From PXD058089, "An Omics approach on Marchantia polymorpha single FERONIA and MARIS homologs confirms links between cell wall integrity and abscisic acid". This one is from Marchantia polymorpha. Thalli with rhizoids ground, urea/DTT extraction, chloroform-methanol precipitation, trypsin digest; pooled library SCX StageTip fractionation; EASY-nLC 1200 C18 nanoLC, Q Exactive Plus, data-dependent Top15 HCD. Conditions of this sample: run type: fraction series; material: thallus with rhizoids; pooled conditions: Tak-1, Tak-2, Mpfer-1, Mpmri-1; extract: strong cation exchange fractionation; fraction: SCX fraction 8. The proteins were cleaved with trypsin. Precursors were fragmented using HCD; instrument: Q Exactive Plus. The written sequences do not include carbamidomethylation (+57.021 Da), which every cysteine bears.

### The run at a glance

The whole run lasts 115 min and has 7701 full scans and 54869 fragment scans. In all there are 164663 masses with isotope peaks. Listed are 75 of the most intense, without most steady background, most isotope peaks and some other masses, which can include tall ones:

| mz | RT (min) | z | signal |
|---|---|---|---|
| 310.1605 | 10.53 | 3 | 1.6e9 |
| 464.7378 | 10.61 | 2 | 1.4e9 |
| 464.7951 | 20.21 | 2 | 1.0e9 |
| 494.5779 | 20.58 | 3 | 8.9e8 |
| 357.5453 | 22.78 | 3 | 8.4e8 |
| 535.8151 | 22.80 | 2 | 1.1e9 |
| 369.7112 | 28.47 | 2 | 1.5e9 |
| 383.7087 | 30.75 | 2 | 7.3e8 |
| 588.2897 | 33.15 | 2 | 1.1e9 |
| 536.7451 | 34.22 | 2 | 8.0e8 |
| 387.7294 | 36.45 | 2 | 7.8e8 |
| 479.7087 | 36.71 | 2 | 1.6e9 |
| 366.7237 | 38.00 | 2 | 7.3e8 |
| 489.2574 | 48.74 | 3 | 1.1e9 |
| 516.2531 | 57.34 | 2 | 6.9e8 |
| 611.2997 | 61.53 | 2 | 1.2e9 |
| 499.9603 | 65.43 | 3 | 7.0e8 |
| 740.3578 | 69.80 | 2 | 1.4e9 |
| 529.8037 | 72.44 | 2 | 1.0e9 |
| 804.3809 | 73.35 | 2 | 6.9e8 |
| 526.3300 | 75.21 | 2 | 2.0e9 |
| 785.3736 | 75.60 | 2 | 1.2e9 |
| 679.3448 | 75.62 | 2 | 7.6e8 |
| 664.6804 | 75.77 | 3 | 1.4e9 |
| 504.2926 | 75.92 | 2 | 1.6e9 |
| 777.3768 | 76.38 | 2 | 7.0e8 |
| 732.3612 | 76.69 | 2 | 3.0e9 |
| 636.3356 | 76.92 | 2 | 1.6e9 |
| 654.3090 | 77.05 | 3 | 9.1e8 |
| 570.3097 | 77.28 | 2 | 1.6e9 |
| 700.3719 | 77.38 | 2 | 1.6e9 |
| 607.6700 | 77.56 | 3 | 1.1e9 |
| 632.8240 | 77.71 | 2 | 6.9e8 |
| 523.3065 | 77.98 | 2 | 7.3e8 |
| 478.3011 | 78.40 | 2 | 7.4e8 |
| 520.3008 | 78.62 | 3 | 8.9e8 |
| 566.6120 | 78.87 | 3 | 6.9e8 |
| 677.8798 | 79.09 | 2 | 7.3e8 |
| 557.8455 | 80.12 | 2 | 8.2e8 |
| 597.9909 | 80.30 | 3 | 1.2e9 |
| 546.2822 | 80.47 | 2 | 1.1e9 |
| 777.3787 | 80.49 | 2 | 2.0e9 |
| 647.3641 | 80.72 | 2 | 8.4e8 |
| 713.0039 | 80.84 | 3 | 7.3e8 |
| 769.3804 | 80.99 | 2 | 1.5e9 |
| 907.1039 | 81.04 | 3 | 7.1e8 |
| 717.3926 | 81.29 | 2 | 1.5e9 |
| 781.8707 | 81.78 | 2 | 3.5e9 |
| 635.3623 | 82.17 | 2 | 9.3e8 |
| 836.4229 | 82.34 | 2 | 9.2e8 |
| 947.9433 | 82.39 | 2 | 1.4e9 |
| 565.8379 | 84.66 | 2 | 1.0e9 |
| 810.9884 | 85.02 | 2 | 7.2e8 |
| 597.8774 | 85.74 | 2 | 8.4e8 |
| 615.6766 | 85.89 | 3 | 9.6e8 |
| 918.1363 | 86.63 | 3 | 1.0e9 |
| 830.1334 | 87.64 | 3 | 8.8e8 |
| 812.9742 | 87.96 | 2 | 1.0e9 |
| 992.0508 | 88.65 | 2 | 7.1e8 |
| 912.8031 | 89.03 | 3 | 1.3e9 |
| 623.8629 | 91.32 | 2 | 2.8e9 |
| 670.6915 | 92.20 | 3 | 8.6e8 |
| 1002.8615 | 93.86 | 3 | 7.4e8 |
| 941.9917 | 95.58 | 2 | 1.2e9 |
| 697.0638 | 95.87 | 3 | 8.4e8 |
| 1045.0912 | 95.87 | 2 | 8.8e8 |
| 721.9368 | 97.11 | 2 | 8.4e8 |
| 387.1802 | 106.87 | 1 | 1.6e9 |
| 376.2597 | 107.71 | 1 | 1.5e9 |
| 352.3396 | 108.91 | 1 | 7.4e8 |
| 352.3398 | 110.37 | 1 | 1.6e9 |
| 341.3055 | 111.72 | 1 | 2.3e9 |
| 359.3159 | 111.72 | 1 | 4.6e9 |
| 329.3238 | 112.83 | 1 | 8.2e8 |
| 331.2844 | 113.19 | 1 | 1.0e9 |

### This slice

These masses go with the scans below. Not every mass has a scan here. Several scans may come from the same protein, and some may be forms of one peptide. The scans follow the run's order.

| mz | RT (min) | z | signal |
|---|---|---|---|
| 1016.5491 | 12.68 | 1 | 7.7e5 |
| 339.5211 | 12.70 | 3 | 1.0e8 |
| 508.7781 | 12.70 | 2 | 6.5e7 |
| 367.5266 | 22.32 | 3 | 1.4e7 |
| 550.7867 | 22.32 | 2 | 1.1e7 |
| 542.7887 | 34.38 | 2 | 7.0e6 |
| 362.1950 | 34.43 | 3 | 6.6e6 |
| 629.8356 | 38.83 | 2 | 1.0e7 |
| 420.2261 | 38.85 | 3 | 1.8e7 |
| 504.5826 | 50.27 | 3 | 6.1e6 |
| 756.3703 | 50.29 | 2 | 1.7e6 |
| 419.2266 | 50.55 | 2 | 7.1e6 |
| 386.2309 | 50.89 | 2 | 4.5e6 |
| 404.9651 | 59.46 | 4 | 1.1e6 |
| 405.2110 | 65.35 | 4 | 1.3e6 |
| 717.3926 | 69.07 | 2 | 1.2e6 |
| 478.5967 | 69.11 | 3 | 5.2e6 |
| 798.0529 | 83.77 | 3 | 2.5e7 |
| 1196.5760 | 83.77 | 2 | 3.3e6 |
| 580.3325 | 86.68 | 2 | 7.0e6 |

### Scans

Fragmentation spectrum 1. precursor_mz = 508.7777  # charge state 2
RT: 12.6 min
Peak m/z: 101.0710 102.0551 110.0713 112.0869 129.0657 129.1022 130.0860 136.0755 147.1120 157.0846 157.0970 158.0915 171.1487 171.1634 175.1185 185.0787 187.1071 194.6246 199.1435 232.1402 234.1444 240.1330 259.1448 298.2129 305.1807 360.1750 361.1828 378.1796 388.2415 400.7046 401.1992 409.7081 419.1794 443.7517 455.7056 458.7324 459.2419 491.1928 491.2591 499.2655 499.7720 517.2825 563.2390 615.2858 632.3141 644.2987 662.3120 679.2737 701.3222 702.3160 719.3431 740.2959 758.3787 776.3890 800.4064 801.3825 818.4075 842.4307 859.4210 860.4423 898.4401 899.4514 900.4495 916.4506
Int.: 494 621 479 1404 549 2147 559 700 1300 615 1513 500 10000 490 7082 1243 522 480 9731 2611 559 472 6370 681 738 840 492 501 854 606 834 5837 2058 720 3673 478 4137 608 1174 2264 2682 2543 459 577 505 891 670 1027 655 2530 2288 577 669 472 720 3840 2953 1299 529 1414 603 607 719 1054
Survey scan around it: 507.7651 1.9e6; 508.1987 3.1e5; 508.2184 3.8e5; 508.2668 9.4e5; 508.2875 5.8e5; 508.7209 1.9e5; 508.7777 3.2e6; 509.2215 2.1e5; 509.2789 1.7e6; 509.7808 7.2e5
Best match: VVVSDEGRR
Match confidence: 0.99
Source protein: Zn-dependent PLC domain-containing protein (AXG93_3242s1490, A0A176WK08)
Peak assignments: 175.1185 = y1; 388.2415 = y3; 517.2825 = y4; 259.1448 = y4++; 632.3141 = y5; 719.3431 = y6; 360.1750 = y6++; 818.4075 = y7; 409.7081 = y7++; 459.2419 = y8++; 199.1435 = b2; 298.2129 = b3; 842.4307 = b8; 158.0915 = y1-NH3; 499.2655 = y4-H2O; 615.2858 = y5-NH3; 701.3222 = y6-H2O; 702.3160 = y6-NH3; 800.4064 = y7-H2O; 801.3825 = y7-NH3; 400.7046 = y7-H2O++; 401.1992 = y7-NH3++; 900.4495 = y8-NH3; 171.1487 = a2; 499.7720 = parent-H2O++; 187.1071 = int(VS); 102.0551 = Imm-E; 112.0869 = Imm-R-NH3

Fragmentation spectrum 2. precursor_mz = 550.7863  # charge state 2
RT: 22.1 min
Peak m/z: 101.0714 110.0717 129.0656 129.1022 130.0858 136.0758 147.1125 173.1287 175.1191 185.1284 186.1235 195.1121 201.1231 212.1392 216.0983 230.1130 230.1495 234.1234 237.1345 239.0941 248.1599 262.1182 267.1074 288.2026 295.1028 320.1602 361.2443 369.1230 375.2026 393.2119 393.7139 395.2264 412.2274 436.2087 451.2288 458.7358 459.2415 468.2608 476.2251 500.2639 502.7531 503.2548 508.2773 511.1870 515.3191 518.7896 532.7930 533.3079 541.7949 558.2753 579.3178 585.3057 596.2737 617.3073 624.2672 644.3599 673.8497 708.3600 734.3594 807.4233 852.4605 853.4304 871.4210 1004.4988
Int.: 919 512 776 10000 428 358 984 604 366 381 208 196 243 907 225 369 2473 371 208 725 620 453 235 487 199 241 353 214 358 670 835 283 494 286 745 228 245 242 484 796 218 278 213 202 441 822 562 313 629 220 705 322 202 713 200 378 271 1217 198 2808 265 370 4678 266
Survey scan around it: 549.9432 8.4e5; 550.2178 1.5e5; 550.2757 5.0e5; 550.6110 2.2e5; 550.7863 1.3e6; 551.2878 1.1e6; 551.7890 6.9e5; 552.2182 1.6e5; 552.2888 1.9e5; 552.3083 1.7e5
Best match: TKYEAM[+15.9949]LTK
Match confidence: 0.99
Source protein: Zn-dependent PLC domain-containing protein (AXG93_3242s1490, A0A176WK08)
Peak assignments: 147.1125 = y1; 248.1599 = y2; 361.2443 = y3; 508.2773 = y4; 579.3178 = y5; 708.3600 = y6; 871.4210 = y7; 436.2087 = y7++; 500.2639 = y8++; 230.1495 = b2; 393.2119 = b3; 129.1022 = y1-H2O; 130.0858 = y1-NH3; 515.3191 = y5-CH4SO; 644.3599 = y6-CH4SO; 807.4233 = y7-CH4SO; 468.2608 = y8-CH4SO++; 212.1392 = b2-H2O; 375.2026 = b3-H2O; 518.7896 = parent-CH4SO++; 511.1870 = int(YEAM[+15.9949]); 136.0758 = Imm-Y

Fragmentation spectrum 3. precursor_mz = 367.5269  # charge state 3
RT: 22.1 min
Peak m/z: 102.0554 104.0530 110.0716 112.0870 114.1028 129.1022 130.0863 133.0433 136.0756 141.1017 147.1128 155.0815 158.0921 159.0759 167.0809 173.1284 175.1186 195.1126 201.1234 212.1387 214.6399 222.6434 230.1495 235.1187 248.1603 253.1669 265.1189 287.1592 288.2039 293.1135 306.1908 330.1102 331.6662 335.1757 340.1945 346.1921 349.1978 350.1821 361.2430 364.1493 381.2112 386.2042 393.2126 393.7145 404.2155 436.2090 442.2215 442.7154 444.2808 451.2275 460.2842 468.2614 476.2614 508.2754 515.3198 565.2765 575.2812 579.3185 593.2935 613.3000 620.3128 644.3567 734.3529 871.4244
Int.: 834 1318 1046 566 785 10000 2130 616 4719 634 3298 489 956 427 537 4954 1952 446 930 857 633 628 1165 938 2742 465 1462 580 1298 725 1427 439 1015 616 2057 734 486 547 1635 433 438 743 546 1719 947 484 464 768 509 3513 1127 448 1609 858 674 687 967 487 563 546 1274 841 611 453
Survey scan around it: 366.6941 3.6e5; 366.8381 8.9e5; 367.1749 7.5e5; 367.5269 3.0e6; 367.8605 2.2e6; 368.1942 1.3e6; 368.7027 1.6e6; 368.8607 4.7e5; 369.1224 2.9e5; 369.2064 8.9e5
The same neutral mass as scan 2, at another charge and at about the same time. The peaks in common include that scan's b3, y1, y2, y3, y4, y5, y7 and y7++.
Best match: TKYEAM[+15.9949]LTK
Match confidence: 0.99
Source protein: Zn-dependent PLC domain-containing protein (AXG93_3242s1490, A0A176WK08)
Peak assignments: 147.1128 = y1; 248.1603 = y2; 361.2430 = y3; 508.2754 = y4; 579.3185 = y5; 871.4244 = y7; 436.2090 = y7++; 230.1495 = b2; 393.2126 = b3; 593.2935 = b5; 129.1022 = y1-H2O; 130.0863 = y1-NH3; 444.2808 = y4-CH4SO; 515.3198 = y5-CH4SO; 644.3567 = y6-CH4SO; 404.2155 = y7-CH4SO++; 212.1387 = b2-H2O; 575.2812 = b5-H2O; 346.1921 = parent-CH4SO+++; 364.1493 = int(YEA); 102.0554 = Imm-E; 104.0530 = Imm-M; 136.0756 = Imm-Y

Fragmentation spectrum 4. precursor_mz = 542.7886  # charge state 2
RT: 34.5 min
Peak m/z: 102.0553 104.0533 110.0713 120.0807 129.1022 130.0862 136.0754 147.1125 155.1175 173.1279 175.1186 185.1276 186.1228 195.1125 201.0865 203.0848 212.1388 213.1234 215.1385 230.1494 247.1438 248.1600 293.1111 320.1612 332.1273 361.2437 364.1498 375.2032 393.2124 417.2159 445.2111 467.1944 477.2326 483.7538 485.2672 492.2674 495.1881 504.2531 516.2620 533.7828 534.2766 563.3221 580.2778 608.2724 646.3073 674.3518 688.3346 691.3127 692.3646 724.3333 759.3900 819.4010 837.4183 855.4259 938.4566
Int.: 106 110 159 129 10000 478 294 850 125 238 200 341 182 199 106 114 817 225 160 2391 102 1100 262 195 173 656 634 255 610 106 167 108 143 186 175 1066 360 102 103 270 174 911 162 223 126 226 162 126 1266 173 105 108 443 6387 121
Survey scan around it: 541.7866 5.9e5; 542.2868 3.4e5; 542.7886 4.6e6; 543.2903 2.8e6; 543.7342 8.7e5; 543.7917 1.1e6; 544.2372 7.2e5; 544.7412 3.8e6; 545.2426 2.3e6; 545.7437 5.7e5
Against scan 2, the neutral mass is about 16.00 Da lighter. Recurring here: that scan's b2, b3, y1, y2 and y3. Shifted by that mass, divided by the ion's charge: scan 2's y5 to 563.3221, y6 to 692.3646, y7 to 855.4259, y8++ to 492.2674.
Best match: TKYEAMLTK
Match confidence: 0.99
Source protein: Zn-dependent PLC domain-containing protein (AXG93_3242s1490, A0A176WK08)
Peak assignments: 147.1125 = y1; 248.1600 = y2; 361.2437 = y3; 563.3221 = y5; 692.3646 = y6; 855.4259 = y7; 492.2674 = y8++; 230.1494 = b2; 393.2124 = b3; 724.3333 = b6; 837.4183 = b7; 938.4566 = b8; 129.1022 = y1-H2O; 130.0862 = y1-NH3; 674.3518 = y6-H2O; 483.7538 = y8-NH3++; 212.1388 = b2-H2O; 213.1234 = b2-NH3; 375.2032 = b3-H2O; 819.4010 = b7-H2O; 533.7828 = parent-H2O++; 534.2766 = parent-NH3++; 201.0865 = int(EA); 203.0848 = int(AM); 215.1385 = int(LT); 293.1111 = int(YE); 332.1273 = int(EAM); 364.1498 = int(YEA); 417.2159 = int(AMLT); 445.2111 = int(EAML); 495.1881 = int(YEAM); 102.0553 = Imm-E; 104.0533 = Imm-M; 136.0754 = Imm-Y

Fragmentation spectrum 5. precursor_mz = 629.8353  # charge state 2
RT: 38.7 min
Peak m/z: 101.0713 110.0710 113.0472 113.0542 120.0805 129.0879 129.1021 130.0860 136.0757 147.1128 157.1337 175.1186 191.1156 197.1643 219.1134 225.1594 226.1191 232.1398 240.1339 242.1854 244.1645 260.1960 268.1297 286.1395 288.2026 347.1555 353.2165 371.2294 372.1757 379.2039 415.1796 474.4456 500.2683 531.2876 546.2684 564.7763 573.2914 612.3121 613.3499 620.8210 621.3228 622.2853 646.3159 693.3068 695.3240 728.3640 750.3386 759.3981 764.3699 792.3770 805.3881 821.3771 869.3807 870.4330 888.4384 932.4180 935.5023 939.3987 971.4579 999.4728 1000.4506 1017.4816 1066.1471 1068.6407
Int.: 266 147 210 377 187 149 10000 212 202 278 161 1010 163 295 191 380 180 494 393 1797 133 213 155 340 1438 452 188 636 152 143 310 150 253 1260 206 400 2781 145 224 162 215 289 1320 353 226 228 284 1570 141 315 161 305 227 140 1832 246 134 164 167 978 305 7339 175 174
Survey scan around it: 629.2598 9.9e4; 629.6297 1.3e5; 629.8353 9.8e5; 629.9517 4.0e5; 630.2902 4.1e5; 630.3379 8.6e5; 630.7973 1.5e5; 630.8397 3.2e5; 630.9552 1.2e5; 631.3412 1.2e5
Best match: LKEEIDNEIR
Match confidence: 0.99
Source protein: Zn-dependent PLC domain-containing protein (AXG93_3242s1490, A0A176WK08)
Peak assignments: 175.1186 = y1; 288.2026 = y2; 531.2876 = y4; 646.3159 = y5; 759.3981 = y6; 888.4384 = y7; 1017.4816 = y8; 573.2914 = y9++; 242.1854 = b2; 371.2294 = b3; 500.2683 = b4; 613.3499 = b5; 971.4579 = b8; 870.4330 = y7-H2O; 999.4728 = y8-H2O; 1000.4506 = y8-NH3; 564.7763 = y9-NH3++; 225.1594 = b2-NH3; 353.2165 = b3-H2O; 621.3228 = parent-NH3++; 372.1757 = int(EEI)

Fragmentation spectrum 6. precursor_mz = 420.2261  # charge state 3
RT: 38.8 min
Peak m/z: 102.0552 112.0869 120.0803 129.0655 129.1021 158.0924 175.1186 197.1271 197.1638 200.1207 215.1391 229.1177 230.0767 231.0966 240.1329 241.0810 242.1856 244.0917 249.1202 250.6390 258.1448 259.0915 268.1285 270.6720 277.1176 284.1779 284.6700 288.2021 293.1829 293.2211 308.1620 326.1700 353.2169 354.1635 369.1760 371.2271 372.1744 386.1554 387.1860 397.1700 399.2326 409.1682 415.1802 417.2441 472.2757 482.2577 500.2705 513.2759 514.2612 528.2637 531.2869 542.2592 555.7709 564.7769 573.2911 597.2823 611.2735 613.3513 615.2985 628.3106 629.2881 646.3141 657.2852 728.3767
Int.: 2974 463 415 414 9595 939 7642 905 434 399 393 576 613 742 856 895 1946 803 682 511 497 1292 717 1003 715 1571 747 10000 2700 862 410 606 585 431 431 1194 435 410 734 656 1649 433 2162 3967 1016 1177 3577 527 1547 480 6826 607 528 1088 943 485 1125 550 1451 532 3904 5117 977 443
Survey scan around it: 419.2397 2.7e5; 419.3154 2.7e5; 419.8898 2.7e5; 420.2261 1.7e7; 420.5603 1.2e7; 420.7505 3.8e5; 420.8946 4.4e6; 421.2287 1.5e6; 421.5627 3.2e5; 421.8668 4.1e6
Same neutral mass as scan 5, in a different charge state and at about the same time. Shared peaks include that scan's b3, b4, b5, y1, y2, y4, y5 and y9++.
Best match: LKEEIDNEIR
Match confidence: 0.99
Source protein: Zn-dependent PLC domain-containing protein (AXG93_3242s1490, A0A176WK08)
Peak assignments: 175.1186 = y1; 288.2021 = y2; 417.2441 = y3; 531.2869 = y4; 646.3141 = y5; 573.2911 = y9++; 242.1856 = b2; 371.2271 = b3; 500.2705 = b4; 250.6390 = b4++; 613.3513 = b5; 728.3767 = b6; 158.0924 = y1-NH3; 399.2326 = y3-H2O; 200.1207 = y3-H2O++; 513.2759 = y4-H2O; 514.2612 = y4-NH3; 629.2881 = y5-NH3; 564.7769 = y9-NH3++; 353.2169 = b3-H2O; 482.2577 = b4-H2O; 472.2757 = a4; 229.1177 = int(ID); 230.0767 = int(DN); 231.0966 = int(EE-CO); 240.1329 = int(KE-H2O); 241.0810 = int(EE-H2O); 244.0917 = int(NE); 258.1448 = int(KE); 259.0915 = int(EE); 354.1635 = int(EEI-H2O); 369.1760 = int(KEE-H2O); 372.1744 = int(EEI); 387.1860 = int(KEE); 102.0552 = Imm-E; 112.0869 = Imm-R-NH3

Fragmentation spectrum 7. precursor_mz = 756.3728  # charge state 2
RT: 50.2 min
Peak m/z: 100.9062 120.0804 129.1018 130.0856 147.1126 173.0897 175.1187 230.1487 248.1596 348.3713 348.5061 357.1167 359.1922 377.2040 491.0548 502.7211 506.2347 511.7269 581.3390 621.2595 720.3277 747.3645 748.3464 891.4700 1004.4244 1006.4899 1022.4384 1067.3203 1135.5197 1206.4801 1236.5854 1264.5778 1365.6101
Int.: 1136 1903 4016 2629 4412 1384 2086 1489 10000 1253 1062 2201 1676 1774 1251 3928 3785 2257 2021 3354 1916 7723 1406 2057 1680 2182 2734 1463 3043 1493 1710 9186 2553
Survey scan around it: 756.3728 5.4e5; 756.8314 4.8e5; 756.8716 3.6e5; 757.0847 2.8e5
Best match: RSFDDVSNTLETK
Match confidence: 0.99
Source protein: Zn-dependent PLC domain-containing protein (AXG93_3242s1490, A0A176WK08)
Peak assignments: 147.1126 = y1; 248.1596 = y2; 377.2040 = y3; 891.4700 = y8; 1006.4899 = y9; 506.2347 = b4; 621.2595 = b5; 720.3277 = b6; 1022.4384 = b9; 511.7269 = b9++; 1135.5197 = b10; 1264.5778 = b11; 1365.6101 = b12; 129.1018 = y1-H2O; 130.0856 = y1-NH3; 230.1487 = y2-H2O; 359.1922 = y3-H2O; 1004.4244 = b9-H2O; 502.7211 = b9-H2O++; 1236.5854 = a11; 747.3645 = parent-H2O++; 120.0804 = Imm-F

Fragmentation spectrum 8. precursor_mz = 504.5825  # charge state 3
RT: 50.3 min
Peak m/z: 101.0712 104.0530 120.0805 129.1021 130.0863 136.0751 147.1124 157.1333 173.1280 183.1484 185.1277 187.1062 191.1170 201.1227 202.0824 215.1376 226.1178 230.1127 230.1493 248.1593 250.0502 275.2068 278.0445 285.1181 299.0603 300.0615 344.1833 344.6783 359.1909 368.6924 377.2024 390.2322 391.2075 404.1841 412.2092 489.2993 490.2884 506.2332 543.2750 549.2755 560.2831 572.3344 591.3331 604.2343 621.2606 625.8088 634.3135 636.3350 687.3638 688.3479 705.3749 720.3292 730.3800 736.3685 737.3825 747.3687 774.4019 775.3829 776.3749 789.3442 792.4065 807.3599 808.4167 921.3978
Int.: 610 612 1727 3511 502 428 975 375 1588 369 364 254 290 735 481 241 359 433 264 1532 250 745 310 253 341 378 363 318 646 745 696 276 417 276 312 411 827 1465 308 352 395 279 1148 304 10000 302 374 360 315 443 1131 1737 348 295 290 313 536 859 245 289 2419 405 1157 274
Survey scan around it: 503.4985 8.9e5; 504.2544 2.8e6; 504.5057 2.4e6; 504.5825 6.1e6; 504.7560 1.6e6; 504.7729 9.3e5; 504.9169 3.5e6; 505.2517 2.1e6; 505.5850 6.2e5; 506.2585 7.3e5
Same neutral mass as scan 7, in a different charge state and at about the same time. Recurring here: scan 7's b4, b5, b6, y1, y2 and y3.
Best match: RSFDDVSNTLETK
Match confidence: 0.99
Source protein: Zn-dependent PLC domain-containing protein (AXG93_3242s1490, A0A176WK08)
Peak assignments: 147.1124 = y1; 248.1593 = y2; 377.2024 = y3; 490.2884 = y4; 591.3331 = y5; 705.3749 = y6; 792.4065 = y7; 391.2075 = b3; 506.2332 = b4; 621.2606 = b5; 720.3292 = b6; 807.3599 = b7; 404.1841 = b7++; 921.3978 = b8; 129.1021 = y1-H2O; 130.0863 = y1-NH3; 230.1493 = y2-H2O; 359.1909 = y3-H2O; 687.3638 = y6-H2O; 688.3479 = y6-NH3; 344.1833 = y6-H2O++; 344.6783 = y6-NH3++; 774.4019 = y7-H2O; 775.3829 = y7-NH3; 604.2343 = b5-NH3; 789.3442 = b7-H2O; 187.1062 = int(VS); 202.0824 = int(SN); 215.1376 = int(TL); 120.0805 = Imm-F

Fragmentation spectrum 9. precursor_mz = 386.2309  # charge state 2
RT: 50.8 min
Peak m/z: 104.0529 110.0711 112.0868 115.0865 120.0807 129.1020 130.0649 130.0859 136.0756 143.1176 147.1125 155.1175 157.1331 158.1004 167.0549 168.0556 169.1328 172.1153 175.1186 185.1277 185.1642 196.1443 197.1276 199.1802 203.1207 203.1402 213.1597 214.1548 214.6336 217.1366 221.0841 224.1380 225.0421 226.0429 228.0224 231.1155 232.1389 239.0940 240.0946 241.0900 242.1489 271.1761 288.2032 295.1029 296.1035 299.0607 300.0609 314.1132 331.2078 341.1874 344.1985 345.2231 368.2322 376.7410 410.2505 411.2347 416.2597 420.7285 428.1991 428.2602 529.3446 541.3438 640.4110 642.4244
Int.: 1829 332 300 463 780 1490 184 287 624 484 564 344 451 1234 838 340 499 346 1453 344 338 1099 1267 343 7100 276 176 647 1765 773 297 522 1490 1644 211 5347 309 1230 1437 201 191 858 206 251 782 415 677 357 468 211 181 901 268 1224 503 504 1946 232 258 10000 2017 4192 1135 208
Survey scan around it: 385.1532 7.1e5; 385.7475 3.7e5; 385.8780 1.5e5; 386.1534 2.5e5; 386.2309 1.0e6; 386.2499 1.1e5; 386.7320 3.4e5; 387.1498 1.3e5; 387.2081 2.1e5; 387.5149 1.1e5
Best match: MVIPVGR
Match confidence: 0.99
Source protein: Protein-L-isoaspartate O-methyltransferase (MARPO_0191s0007, A0A2R6W161)
Peak assignments: 175.1186 = y1; 232.1389 = y2; 331.2078 = y3; 428.2602 = y4; 214.6336 = y4++; 541.3438 = y5; 271.1761 = y5++; 640.4110 = y6; 231.1155 = b2; 344.1985 = b3; 410.2505 = y4-H2O; 411.2347 = y4-NH3; 203.1207 = a2; 169.1328 = int(PV-CO); 185.1642 = int(VI-CO); 197.1276 = int(PV); 213.1597 = int(VI); 104.0529 = Imm-M; 112.0868 = Imm-R-NH3

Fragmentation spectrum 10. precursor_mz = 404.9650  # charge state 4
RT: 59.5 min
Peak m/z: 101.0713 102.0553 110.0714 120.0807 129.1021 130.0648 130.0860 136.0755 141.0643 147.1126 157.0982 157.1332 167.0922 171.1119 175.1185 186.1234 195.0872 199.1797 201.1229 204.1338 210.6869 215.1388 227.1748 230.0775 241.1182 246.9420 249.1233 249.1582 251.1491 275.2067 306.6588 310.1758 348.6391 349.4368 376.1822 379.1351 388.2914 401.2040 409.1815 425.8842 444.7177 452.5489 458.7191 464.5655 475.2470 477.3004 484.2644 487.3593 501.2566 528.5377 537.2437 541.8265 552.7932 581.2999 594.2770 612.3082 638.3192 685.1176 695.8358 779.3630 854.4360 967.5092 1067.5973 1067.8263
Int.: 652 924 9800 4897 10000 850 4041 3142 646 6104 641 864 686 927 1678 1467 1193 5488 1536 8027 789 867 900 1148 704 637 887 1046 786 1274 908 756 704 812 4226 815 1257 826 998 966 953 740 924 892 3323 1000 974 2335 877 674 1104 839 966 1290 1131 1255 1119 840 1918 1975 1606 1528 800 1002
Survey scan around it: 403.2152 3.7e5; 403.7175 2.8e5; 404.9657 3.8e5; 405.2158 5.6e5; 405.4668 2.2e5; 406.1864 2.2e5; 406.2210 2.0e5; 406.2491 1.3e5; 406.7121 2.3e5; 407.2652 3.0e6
Best match: LLDNGHLEIHVGDGK
Match confidence: 0.99
Source protein: Protein-L-isoaspartate O-methyltransferase (MARPO_0191s0007, A0A2R6W161)
Peak assignments: 147.1126 = y1; 204.1338 = y2; 376.1822 = y4; 475.2470 = y5; 612.3082 = y6; 306.6588 = y6++; 854.4360 = y8; 967.5092 = y9; 484.2644 = y9++; 552.7932 = y10++; 581.2999 = y11++; 638.3192 = y12++; 425.8842 = y12+++; 695.8358 = y13++; 227.1748 = b2; 129.1021 = y1-H2O; 130.0860 = y1-NH3; 186.1234 = y2-H2O; 199.1797 = a2; 157.0982 = int(VG); 167.0922 = int(GH-CO); 195.0872 = int(GH); 230.0775 = int(DN); 251.1491 = int(HL); 409.1815 = int(HVGD); 102.0553 = Imm-E; 110.0714 = Imm-H

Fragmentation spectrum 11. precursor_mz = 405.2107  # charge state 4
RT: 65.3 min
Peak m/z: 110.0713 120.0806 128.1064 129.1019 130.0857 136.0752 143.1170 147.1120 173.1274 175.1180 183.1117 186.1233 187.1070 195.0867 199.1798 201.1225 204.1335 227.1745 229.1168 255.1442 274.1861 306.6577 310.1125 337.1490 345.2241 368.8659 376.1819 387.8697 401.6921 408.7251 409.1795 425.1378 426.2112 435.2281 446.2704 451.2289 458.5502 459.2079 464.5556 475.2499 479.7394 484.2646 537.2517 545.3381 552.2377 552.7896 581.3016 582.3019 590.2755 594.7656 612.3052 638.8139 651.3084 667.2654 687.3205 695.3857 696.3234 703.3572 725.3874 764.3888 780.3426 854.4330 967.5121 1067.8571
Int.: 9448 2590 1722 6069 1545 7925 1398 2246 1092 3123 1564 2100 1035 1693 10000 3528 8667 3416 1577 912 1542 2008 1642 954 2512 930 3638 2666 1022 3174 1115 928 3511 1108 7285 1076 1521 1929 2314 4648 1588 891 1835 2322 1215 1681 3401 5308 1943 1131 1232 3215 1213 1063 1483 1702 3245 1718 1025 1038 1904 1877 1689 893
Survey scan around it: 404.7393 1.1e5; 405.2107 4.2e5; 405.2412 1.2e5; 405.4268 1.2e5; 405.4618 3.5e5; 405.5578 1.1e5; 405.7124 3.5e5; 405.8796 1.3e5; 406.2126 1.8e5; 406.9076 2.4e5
Relative to scan 10, this peptide measures about 0.98 Da heavier. Shared peaks include scan 10's y5, y6, y6++, y8, y9, y9++, y10++ and y11++. Shifted by that mass, divided by the ion's charge: that scan's y12++ to 638.8139, y12+++ to 426.2112, y13++ to 696.3234.
Best match: LLDN[+0.9840]GHLEIHVGDGK
Match confidence: 0.98
Source protein: Protein-L-isoaspartate O-methyltransferase (MARPO_0191s0007, A0A2R6W161)
Peak assignments: 147.1120 = y1; 204.1335 = y2; 376.1819 = y4; 475.2499 = y5; 612.3052 = y6; 306.6577 = y6++; 725.3874 = y7; 854.4330 = y8; 967.5121 = y9; 484.2646 = y9++; 552.7896 = y10++; 368.8659 = y10+++; 581.3016 = y11++; 387.8697 = y11+++; 638.8139 = y12++; 426.2112 = y12+++; 696.3234 = y13++; 464.5556 = y13+++; 227.1745 = b2; 651.3084 = b6; 764.3888 = b7; 129.1019 = y1-H2O; 130.0857 = y1-NH3; 186.1233 = y2-H2O; 187.1070 = y2-NH3; 687.3205 = y13-H2O++; 199.1798 = a2; 195.0867 = int(GH); 201.1225 = int(LD-CO); 229.1168 = int(LD); 310.1125 = int(N[+0.9840]GH); 409.1795 = int(HVGD); 425.1378 = int(DN[+0.9840]GH); 110.0713 = Imm-H

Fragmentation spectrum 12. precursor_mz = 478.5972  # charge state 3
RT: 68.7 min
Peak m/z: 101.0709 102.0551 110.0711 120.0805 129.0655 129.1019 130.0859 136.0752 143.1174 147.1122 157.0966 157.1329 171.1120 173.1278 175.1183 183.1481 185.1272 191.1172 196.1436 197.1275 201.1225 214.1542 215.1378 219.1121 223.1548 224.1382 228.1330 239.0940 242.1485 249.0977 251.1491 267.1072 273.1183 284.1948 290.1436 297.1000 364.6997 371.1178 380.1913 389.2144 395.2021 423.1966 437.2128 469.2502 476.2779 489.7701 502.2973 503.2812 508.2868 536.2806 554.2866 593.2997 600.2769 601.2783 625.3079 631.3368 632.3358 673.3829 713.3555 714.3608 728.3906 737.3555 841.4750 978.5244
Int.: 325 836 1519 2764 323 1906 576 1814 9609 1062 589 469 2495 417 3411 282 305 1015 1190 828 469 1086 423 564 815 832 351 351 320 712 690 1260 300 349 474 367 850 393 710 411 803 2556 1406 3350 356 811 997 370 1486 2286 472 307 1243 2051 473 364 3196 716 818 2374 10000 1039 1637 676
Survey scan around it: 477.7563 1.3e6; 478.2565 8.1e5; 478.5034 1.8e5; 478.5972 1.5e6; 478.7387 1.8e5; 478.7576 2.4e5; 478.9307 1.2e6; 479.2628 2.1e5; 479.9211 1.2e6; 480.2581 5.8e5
Best match: AVGVEHIPELVDR
Match confidence: 0.99
Source protein: Protein-L-isoaspartate O-methyltransferase (MARPO_0191s0007, A0A2R6W161)
Peak assignments: 175.1183 = y1; 290.1436 = y2; 389.2144 = y3; 502.2973 = y4; 631.3368 = y5; 728.3906 = y6; 364.6997 = y6++; 841.4750 = y7; 978.5244 = y8; 489.7701 = y8++; 554.2866 = y9++; 632.3358 = y11++; 171.1120 = b2; 228.1330 = b3; 593.2997 = b6; 273.1183 = y2-NH3; 143.1174 = a2; 129.1019 = int(VG-CO); 157.0966 = int(VG); 223.1548 = int(HI-CO); 249.0977 = int(EH-H2O); 251.1491 = int(HI); 267.1072 = int(EH); 380.1913 = int(EHI); 423.1966 = int(GVEH); 102.0551 = Imm-E; 110.0711 = Imm-H

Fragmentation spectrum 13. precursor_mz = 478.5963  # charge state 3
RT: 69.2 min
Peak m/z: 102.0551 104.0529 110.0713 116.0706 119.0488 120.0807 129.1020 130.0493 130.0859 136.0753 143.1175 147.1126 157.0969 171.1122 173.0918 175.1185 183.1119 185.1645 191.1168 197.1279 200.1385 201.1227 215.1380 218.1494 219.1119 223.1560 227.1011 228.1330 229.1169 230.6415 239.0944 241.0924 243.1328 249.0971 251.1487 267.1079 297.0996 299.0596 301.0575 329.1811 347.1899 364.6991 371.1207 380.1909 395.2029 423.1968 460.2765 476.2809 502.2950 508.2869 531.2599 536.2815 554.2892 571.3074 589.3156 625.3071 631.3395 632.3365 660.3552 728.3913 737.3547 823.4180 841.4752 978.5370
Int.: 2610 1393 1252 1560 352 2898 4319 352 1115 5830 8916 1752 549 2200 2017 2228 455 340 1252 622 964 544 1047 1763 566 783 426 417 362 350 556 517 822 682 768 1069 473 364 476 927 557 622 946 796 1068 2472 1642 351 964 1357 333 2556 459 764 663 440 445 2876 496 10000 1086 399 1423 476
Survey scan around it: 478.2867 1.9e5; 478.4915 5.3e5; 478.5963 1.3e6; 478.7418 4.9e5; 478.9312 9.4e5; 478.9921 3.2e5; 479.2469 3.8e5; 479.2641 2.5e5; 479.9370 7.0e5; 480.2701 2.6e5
The same precursor as scan 12. Recurring here: scan 12's y4, y5, y6, y6++, y7, y8, y9++ and y11++.
Best match: AVGVEHIPELVDR
Match confidence: 0.99
Source protein: Protein-L-isoaspartate O-methyltransferase (MARPO_0191s0007, A0A2R6W161)
Peak assignments: 175.1185 = y1; 502.2950 = y4; 631.3395 = y5; 728.3913 = y6; 364.6991 = y6++; 841.4752 = y7; 978.5370 = y8; 554.2892 = y9++; 632.3365 = y11++; 171.1122 = b2; 228.1330 = b3; 143.1175 = a2; 200.1385 = a3; 380.1909 = int(EHI); 423.1968 = int(GVEH); 102.0551 = Imm-E; 110.0713 = Imm-H

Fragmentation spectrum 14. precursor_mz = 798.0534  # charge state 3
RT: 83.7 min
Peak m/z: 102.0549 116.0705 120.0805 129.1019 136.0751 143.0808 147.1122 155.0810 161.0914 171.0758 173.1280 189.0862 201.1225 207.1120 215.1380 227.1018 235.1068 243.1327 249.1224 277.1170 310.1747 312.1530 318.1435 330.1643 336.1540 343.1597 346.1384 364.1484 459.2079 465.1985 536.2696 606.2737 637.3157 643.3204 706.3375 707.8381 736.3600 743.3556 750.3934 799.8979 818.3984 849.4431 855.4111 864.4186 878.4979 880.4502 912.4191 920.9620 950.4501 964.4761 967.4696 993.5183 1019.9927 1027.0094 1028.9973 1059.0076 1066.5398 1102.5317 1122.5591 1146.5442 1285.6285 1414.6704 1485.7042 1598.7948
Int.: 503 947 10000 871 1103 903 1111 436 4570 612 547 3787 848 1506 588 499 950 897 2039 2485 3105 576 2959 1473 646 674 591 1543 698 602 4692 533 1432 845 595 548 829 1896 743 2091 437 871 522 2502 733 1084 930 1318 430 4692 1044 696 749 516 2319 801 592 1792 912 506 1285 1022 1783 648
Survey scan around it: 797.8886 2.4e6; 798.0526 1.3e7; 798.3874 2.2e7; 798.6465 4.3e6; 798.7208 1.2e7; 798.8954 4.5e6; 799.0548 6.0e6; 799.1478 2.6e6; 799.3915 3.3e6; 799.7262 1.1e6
Best match: TSFESLEIAEYEDKLTPEYK
Match confidence: 0.99
Source protein: Zn-dependent PLC domain-containing protein (AXG93_3242s1490, A0A176WK08)
Peak assignments: 147.1122 = y1; 310.1747 = y2; 536.2696 = y4; 637.3157 = y5; 750.3934 = y6; 878.4979 = y7; 993.5183 = y8; 1122.5591 = y9; 1285.6285 = y10; 643.3204 = y10++; 1414.6704 = y11; 707.8381 = y11++; 1485.7042 = y12; 743.3556 = y12++; 1598.7948 = y13; 799.8979 = y13++; 864.4186 = y14++; 920.9620 = y15++; 964.4761 = y16++; 1028.9973 = y17++; 1102.5317 = y18++; 189.0862 = b2; 336.1540 = b3; 465.1985 = b4; 129.1019 = y1-H2O; 855.4111 = y14-H2O++; 1019.9927 = y17-H2O++; 171.0758 = b2-H2O; 318.1435 = b3-H2O; 161.0914 = a2; 173.1280 = int(SL-CO); 201.1225 = int(SL); 207.1120 = int(SF-CO); 215.1380 = int(LT); 227.1018 = int(PE); 235.1068 = int(SF); 243.1327 = int(LE); 249.1224 = int(FE-CO); 277.1170 = int(FE); 312.1530 = int(ESL-H2O); 330.1643 = int(ESL); 346.1384 = int(SFE-H2O); 364.1484 = int(SFE); 459.2079 = int(ESLE); 102.0549 = Imm-E; 120.0805 = Imm-F; 136.0751 = Imm-Y

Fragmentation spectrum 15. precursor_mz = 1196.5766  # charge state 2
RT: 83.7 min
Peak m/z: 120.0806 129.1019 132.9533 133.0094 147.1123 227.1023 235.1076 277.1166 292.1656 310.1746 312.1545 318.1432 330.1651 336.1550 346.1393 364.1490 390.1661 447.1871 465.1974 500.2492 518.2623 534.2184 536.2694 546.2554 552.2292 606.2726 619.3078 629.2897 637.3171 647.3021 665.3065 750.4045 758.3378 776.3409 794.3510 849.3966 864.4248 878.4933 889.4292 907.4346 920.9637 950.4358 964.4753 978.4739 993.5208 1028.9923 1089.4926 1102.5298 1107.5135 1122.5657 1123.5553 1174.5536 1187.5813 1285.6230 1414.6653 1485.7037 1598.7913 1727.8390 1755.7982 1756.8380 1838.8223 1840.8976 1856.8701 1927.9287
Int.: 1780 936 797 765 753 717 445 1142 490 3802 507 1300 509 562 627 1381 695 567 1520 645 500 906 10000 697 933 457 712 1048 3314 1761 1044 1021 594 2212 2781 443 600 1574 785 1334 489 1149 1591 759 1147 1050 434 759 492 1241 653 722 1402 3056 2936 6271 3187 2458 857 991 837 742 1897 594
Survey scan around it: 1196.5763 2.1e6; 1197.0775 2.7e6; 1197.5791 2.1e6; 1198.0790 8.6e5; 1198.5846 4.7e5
The same neutral mass as scan 14, at another charge and at about the same time. Recurring here: scan 14's y11, y12, y13, y14++, y15++, y16++, y17++ and y18++.
Best match: TSFESLEIAEYEDKLTPEYK
Match confidence: 0.99
Source protein: Zn-dependent PLC domain-containing protein (AXG93_3242s1490, A0A176WK08)
Peak assignments: 147.1123 = y1; 310.1746 = y2; 536.2694 = y4; 637.3171 = y5; 750.4045 = y6; 878.4933 = y7; 993.5208 = y8; 1122.5657 = y9; 1285.6230 = y10; 1414.6653 = y11; 1485.7037 = y12; 1598.7913 = y13; 1727.8390 = y14; 864.4248 = y14++; 1840.8976 = y15; 920.9637 = y15++; 1927.9287 = y16; 964.4753 = y16++; 1028.9923 = y17++; 1102.5298 = y18++; 336.1550 = b3; 465.1974 = b4; 552.2292 = b5; 665.3065 = b6; 794.3510 = b7; 907.4346 = b8; 978.4739 = b9; 1107.5135 = b10; 1856.8701 = b16; 129.1019 = y1-H2O; 292.1656 = y2-H2O; 518.2623 = y4-H2O; 619.3078 = y5-H2O; 318.1432 = b3-H2O; 447.1871 = b4-H2O; 534.2184 = b5-H2O; 647.3021 = b6-H2O; 776.3409 = b7-H2O; 889.4292 = b8-H2O; 1089.4926 = b10-H2O; 1187.5813 = parent-H2O++; 227.1023 = int(PE); 235.1076 = int(SF); 277.1166 = int(FE); 312.1545 = int(ESL-H2O); 330.1651 = int(ESL); 346.1393 = int(SFE-H2O); 364.1490 = int(SFE); 390.1661 = int(PEY); 120.0806 = Imm-F

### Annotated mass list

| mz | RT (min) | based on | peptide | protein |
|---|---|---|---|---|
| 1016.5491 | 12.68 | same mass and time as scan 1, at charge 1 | VVVSDEGRR | Zn-dependent PLC domain-containing protein (A0A176WK08) |
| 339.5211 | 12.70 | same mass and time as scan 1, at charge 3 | VVVSDEGRR | Zn-dependent PLC domain-containing protein (A0A176WK08) |
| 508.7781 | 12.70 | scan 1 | VVVSDEGRR | Zn-dependent PLC domain-containing protein (A0A176WK08) |
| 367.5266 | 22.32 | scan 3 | TKYEAM[+15.9949]LTK | Zn-dependent PLC domain-containing protein (A0A176WK08) |
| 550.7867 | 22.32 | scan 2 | TKYEAM[+15.9949]LTK | Zn-dependent PLC domain-containing protein (A0A176WK08) |
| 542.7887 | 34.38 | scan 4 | TKYEAMLTK | Zn-dependent PLC domain-containing protein (A0A176WK08) |
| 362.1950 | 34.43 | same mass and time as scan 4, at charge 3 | TKYEAMLTK | Zn-dependent PLC domain-containing protein (A0A176WK08) |
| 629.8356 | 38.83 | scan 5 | LKEEIDNEIR | Zn-dependent PLC domain-containing protein (A0A176WK08) |
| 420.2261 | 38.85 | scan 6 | LKEEIDNEIR | Zn-dependent PLC domain-containing protein (A0A176WK08) |
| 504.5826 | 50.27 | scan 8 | RSFDDVSNTLETK | Zn-dependent PLC domain-containing protein (A0A176WK08) |
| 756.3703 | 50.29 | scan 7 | RSFDDVSNTLETK | Zn-dependent PLC domain-containing protein (A0A176WK08) |
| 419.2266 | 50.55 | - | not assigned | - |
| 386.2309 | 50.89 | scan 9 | MVIPVGR | Protein-L-isoaspartate O-methyltransferase (A0A2R6W161) |
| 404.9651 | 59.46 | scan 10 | LLDNGHLEIHVGDGK | Protein-L-isoaspartate O-methyltransferase (A0A2R6W161) |
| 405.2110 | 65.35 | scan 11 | LLDN[+0.9840]GHLEIHVGDGK | Protein-L-isoaspartate O-methyltransferase (A0A2R6W161) |
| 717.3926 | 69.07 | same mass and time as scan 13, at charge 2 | AVGVEHIPELVDR | Protein-L-isoaspartate O-methyltransferase (A0A2R6W161) |
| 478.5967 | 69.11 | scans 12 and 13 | AVGVEHIPELVDR | Protein-L-isoaspartate O-methyltransferase (A0A2R6W161) |
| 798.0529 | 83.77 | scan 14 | TSFESLEIAEYEDKLTPEYK | Zn-dependent PLC domain-containing protein (A0A176WK08) |
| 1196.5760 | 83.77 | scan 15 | TSFESLEIAEYEDKLTPEYK | Zn-dependent PLC domain-containing protein (A0A176WK08) |
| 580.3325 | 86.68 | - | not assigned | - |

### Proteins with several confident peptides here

- Scans 1, 2, 3, 4, 5, 6, 7, 8, 14 and 15: 5 peptides of Zn-dependent PLC domain-containing protein (AXG93_3242s1490, A0A176WK08). These scans cover residues 24-32, 39-51, 78-106 and 150-159 of its 164 residues.
- Scans 9, 10, 11, 12 and 13: 3 peptides of Protein-L-isoaspartate O-methyltransferase (MARPO_0191s0007, A0A2R6W161). These scans cover residues 217-229, 242-256 and 291-297 of its 327 residues.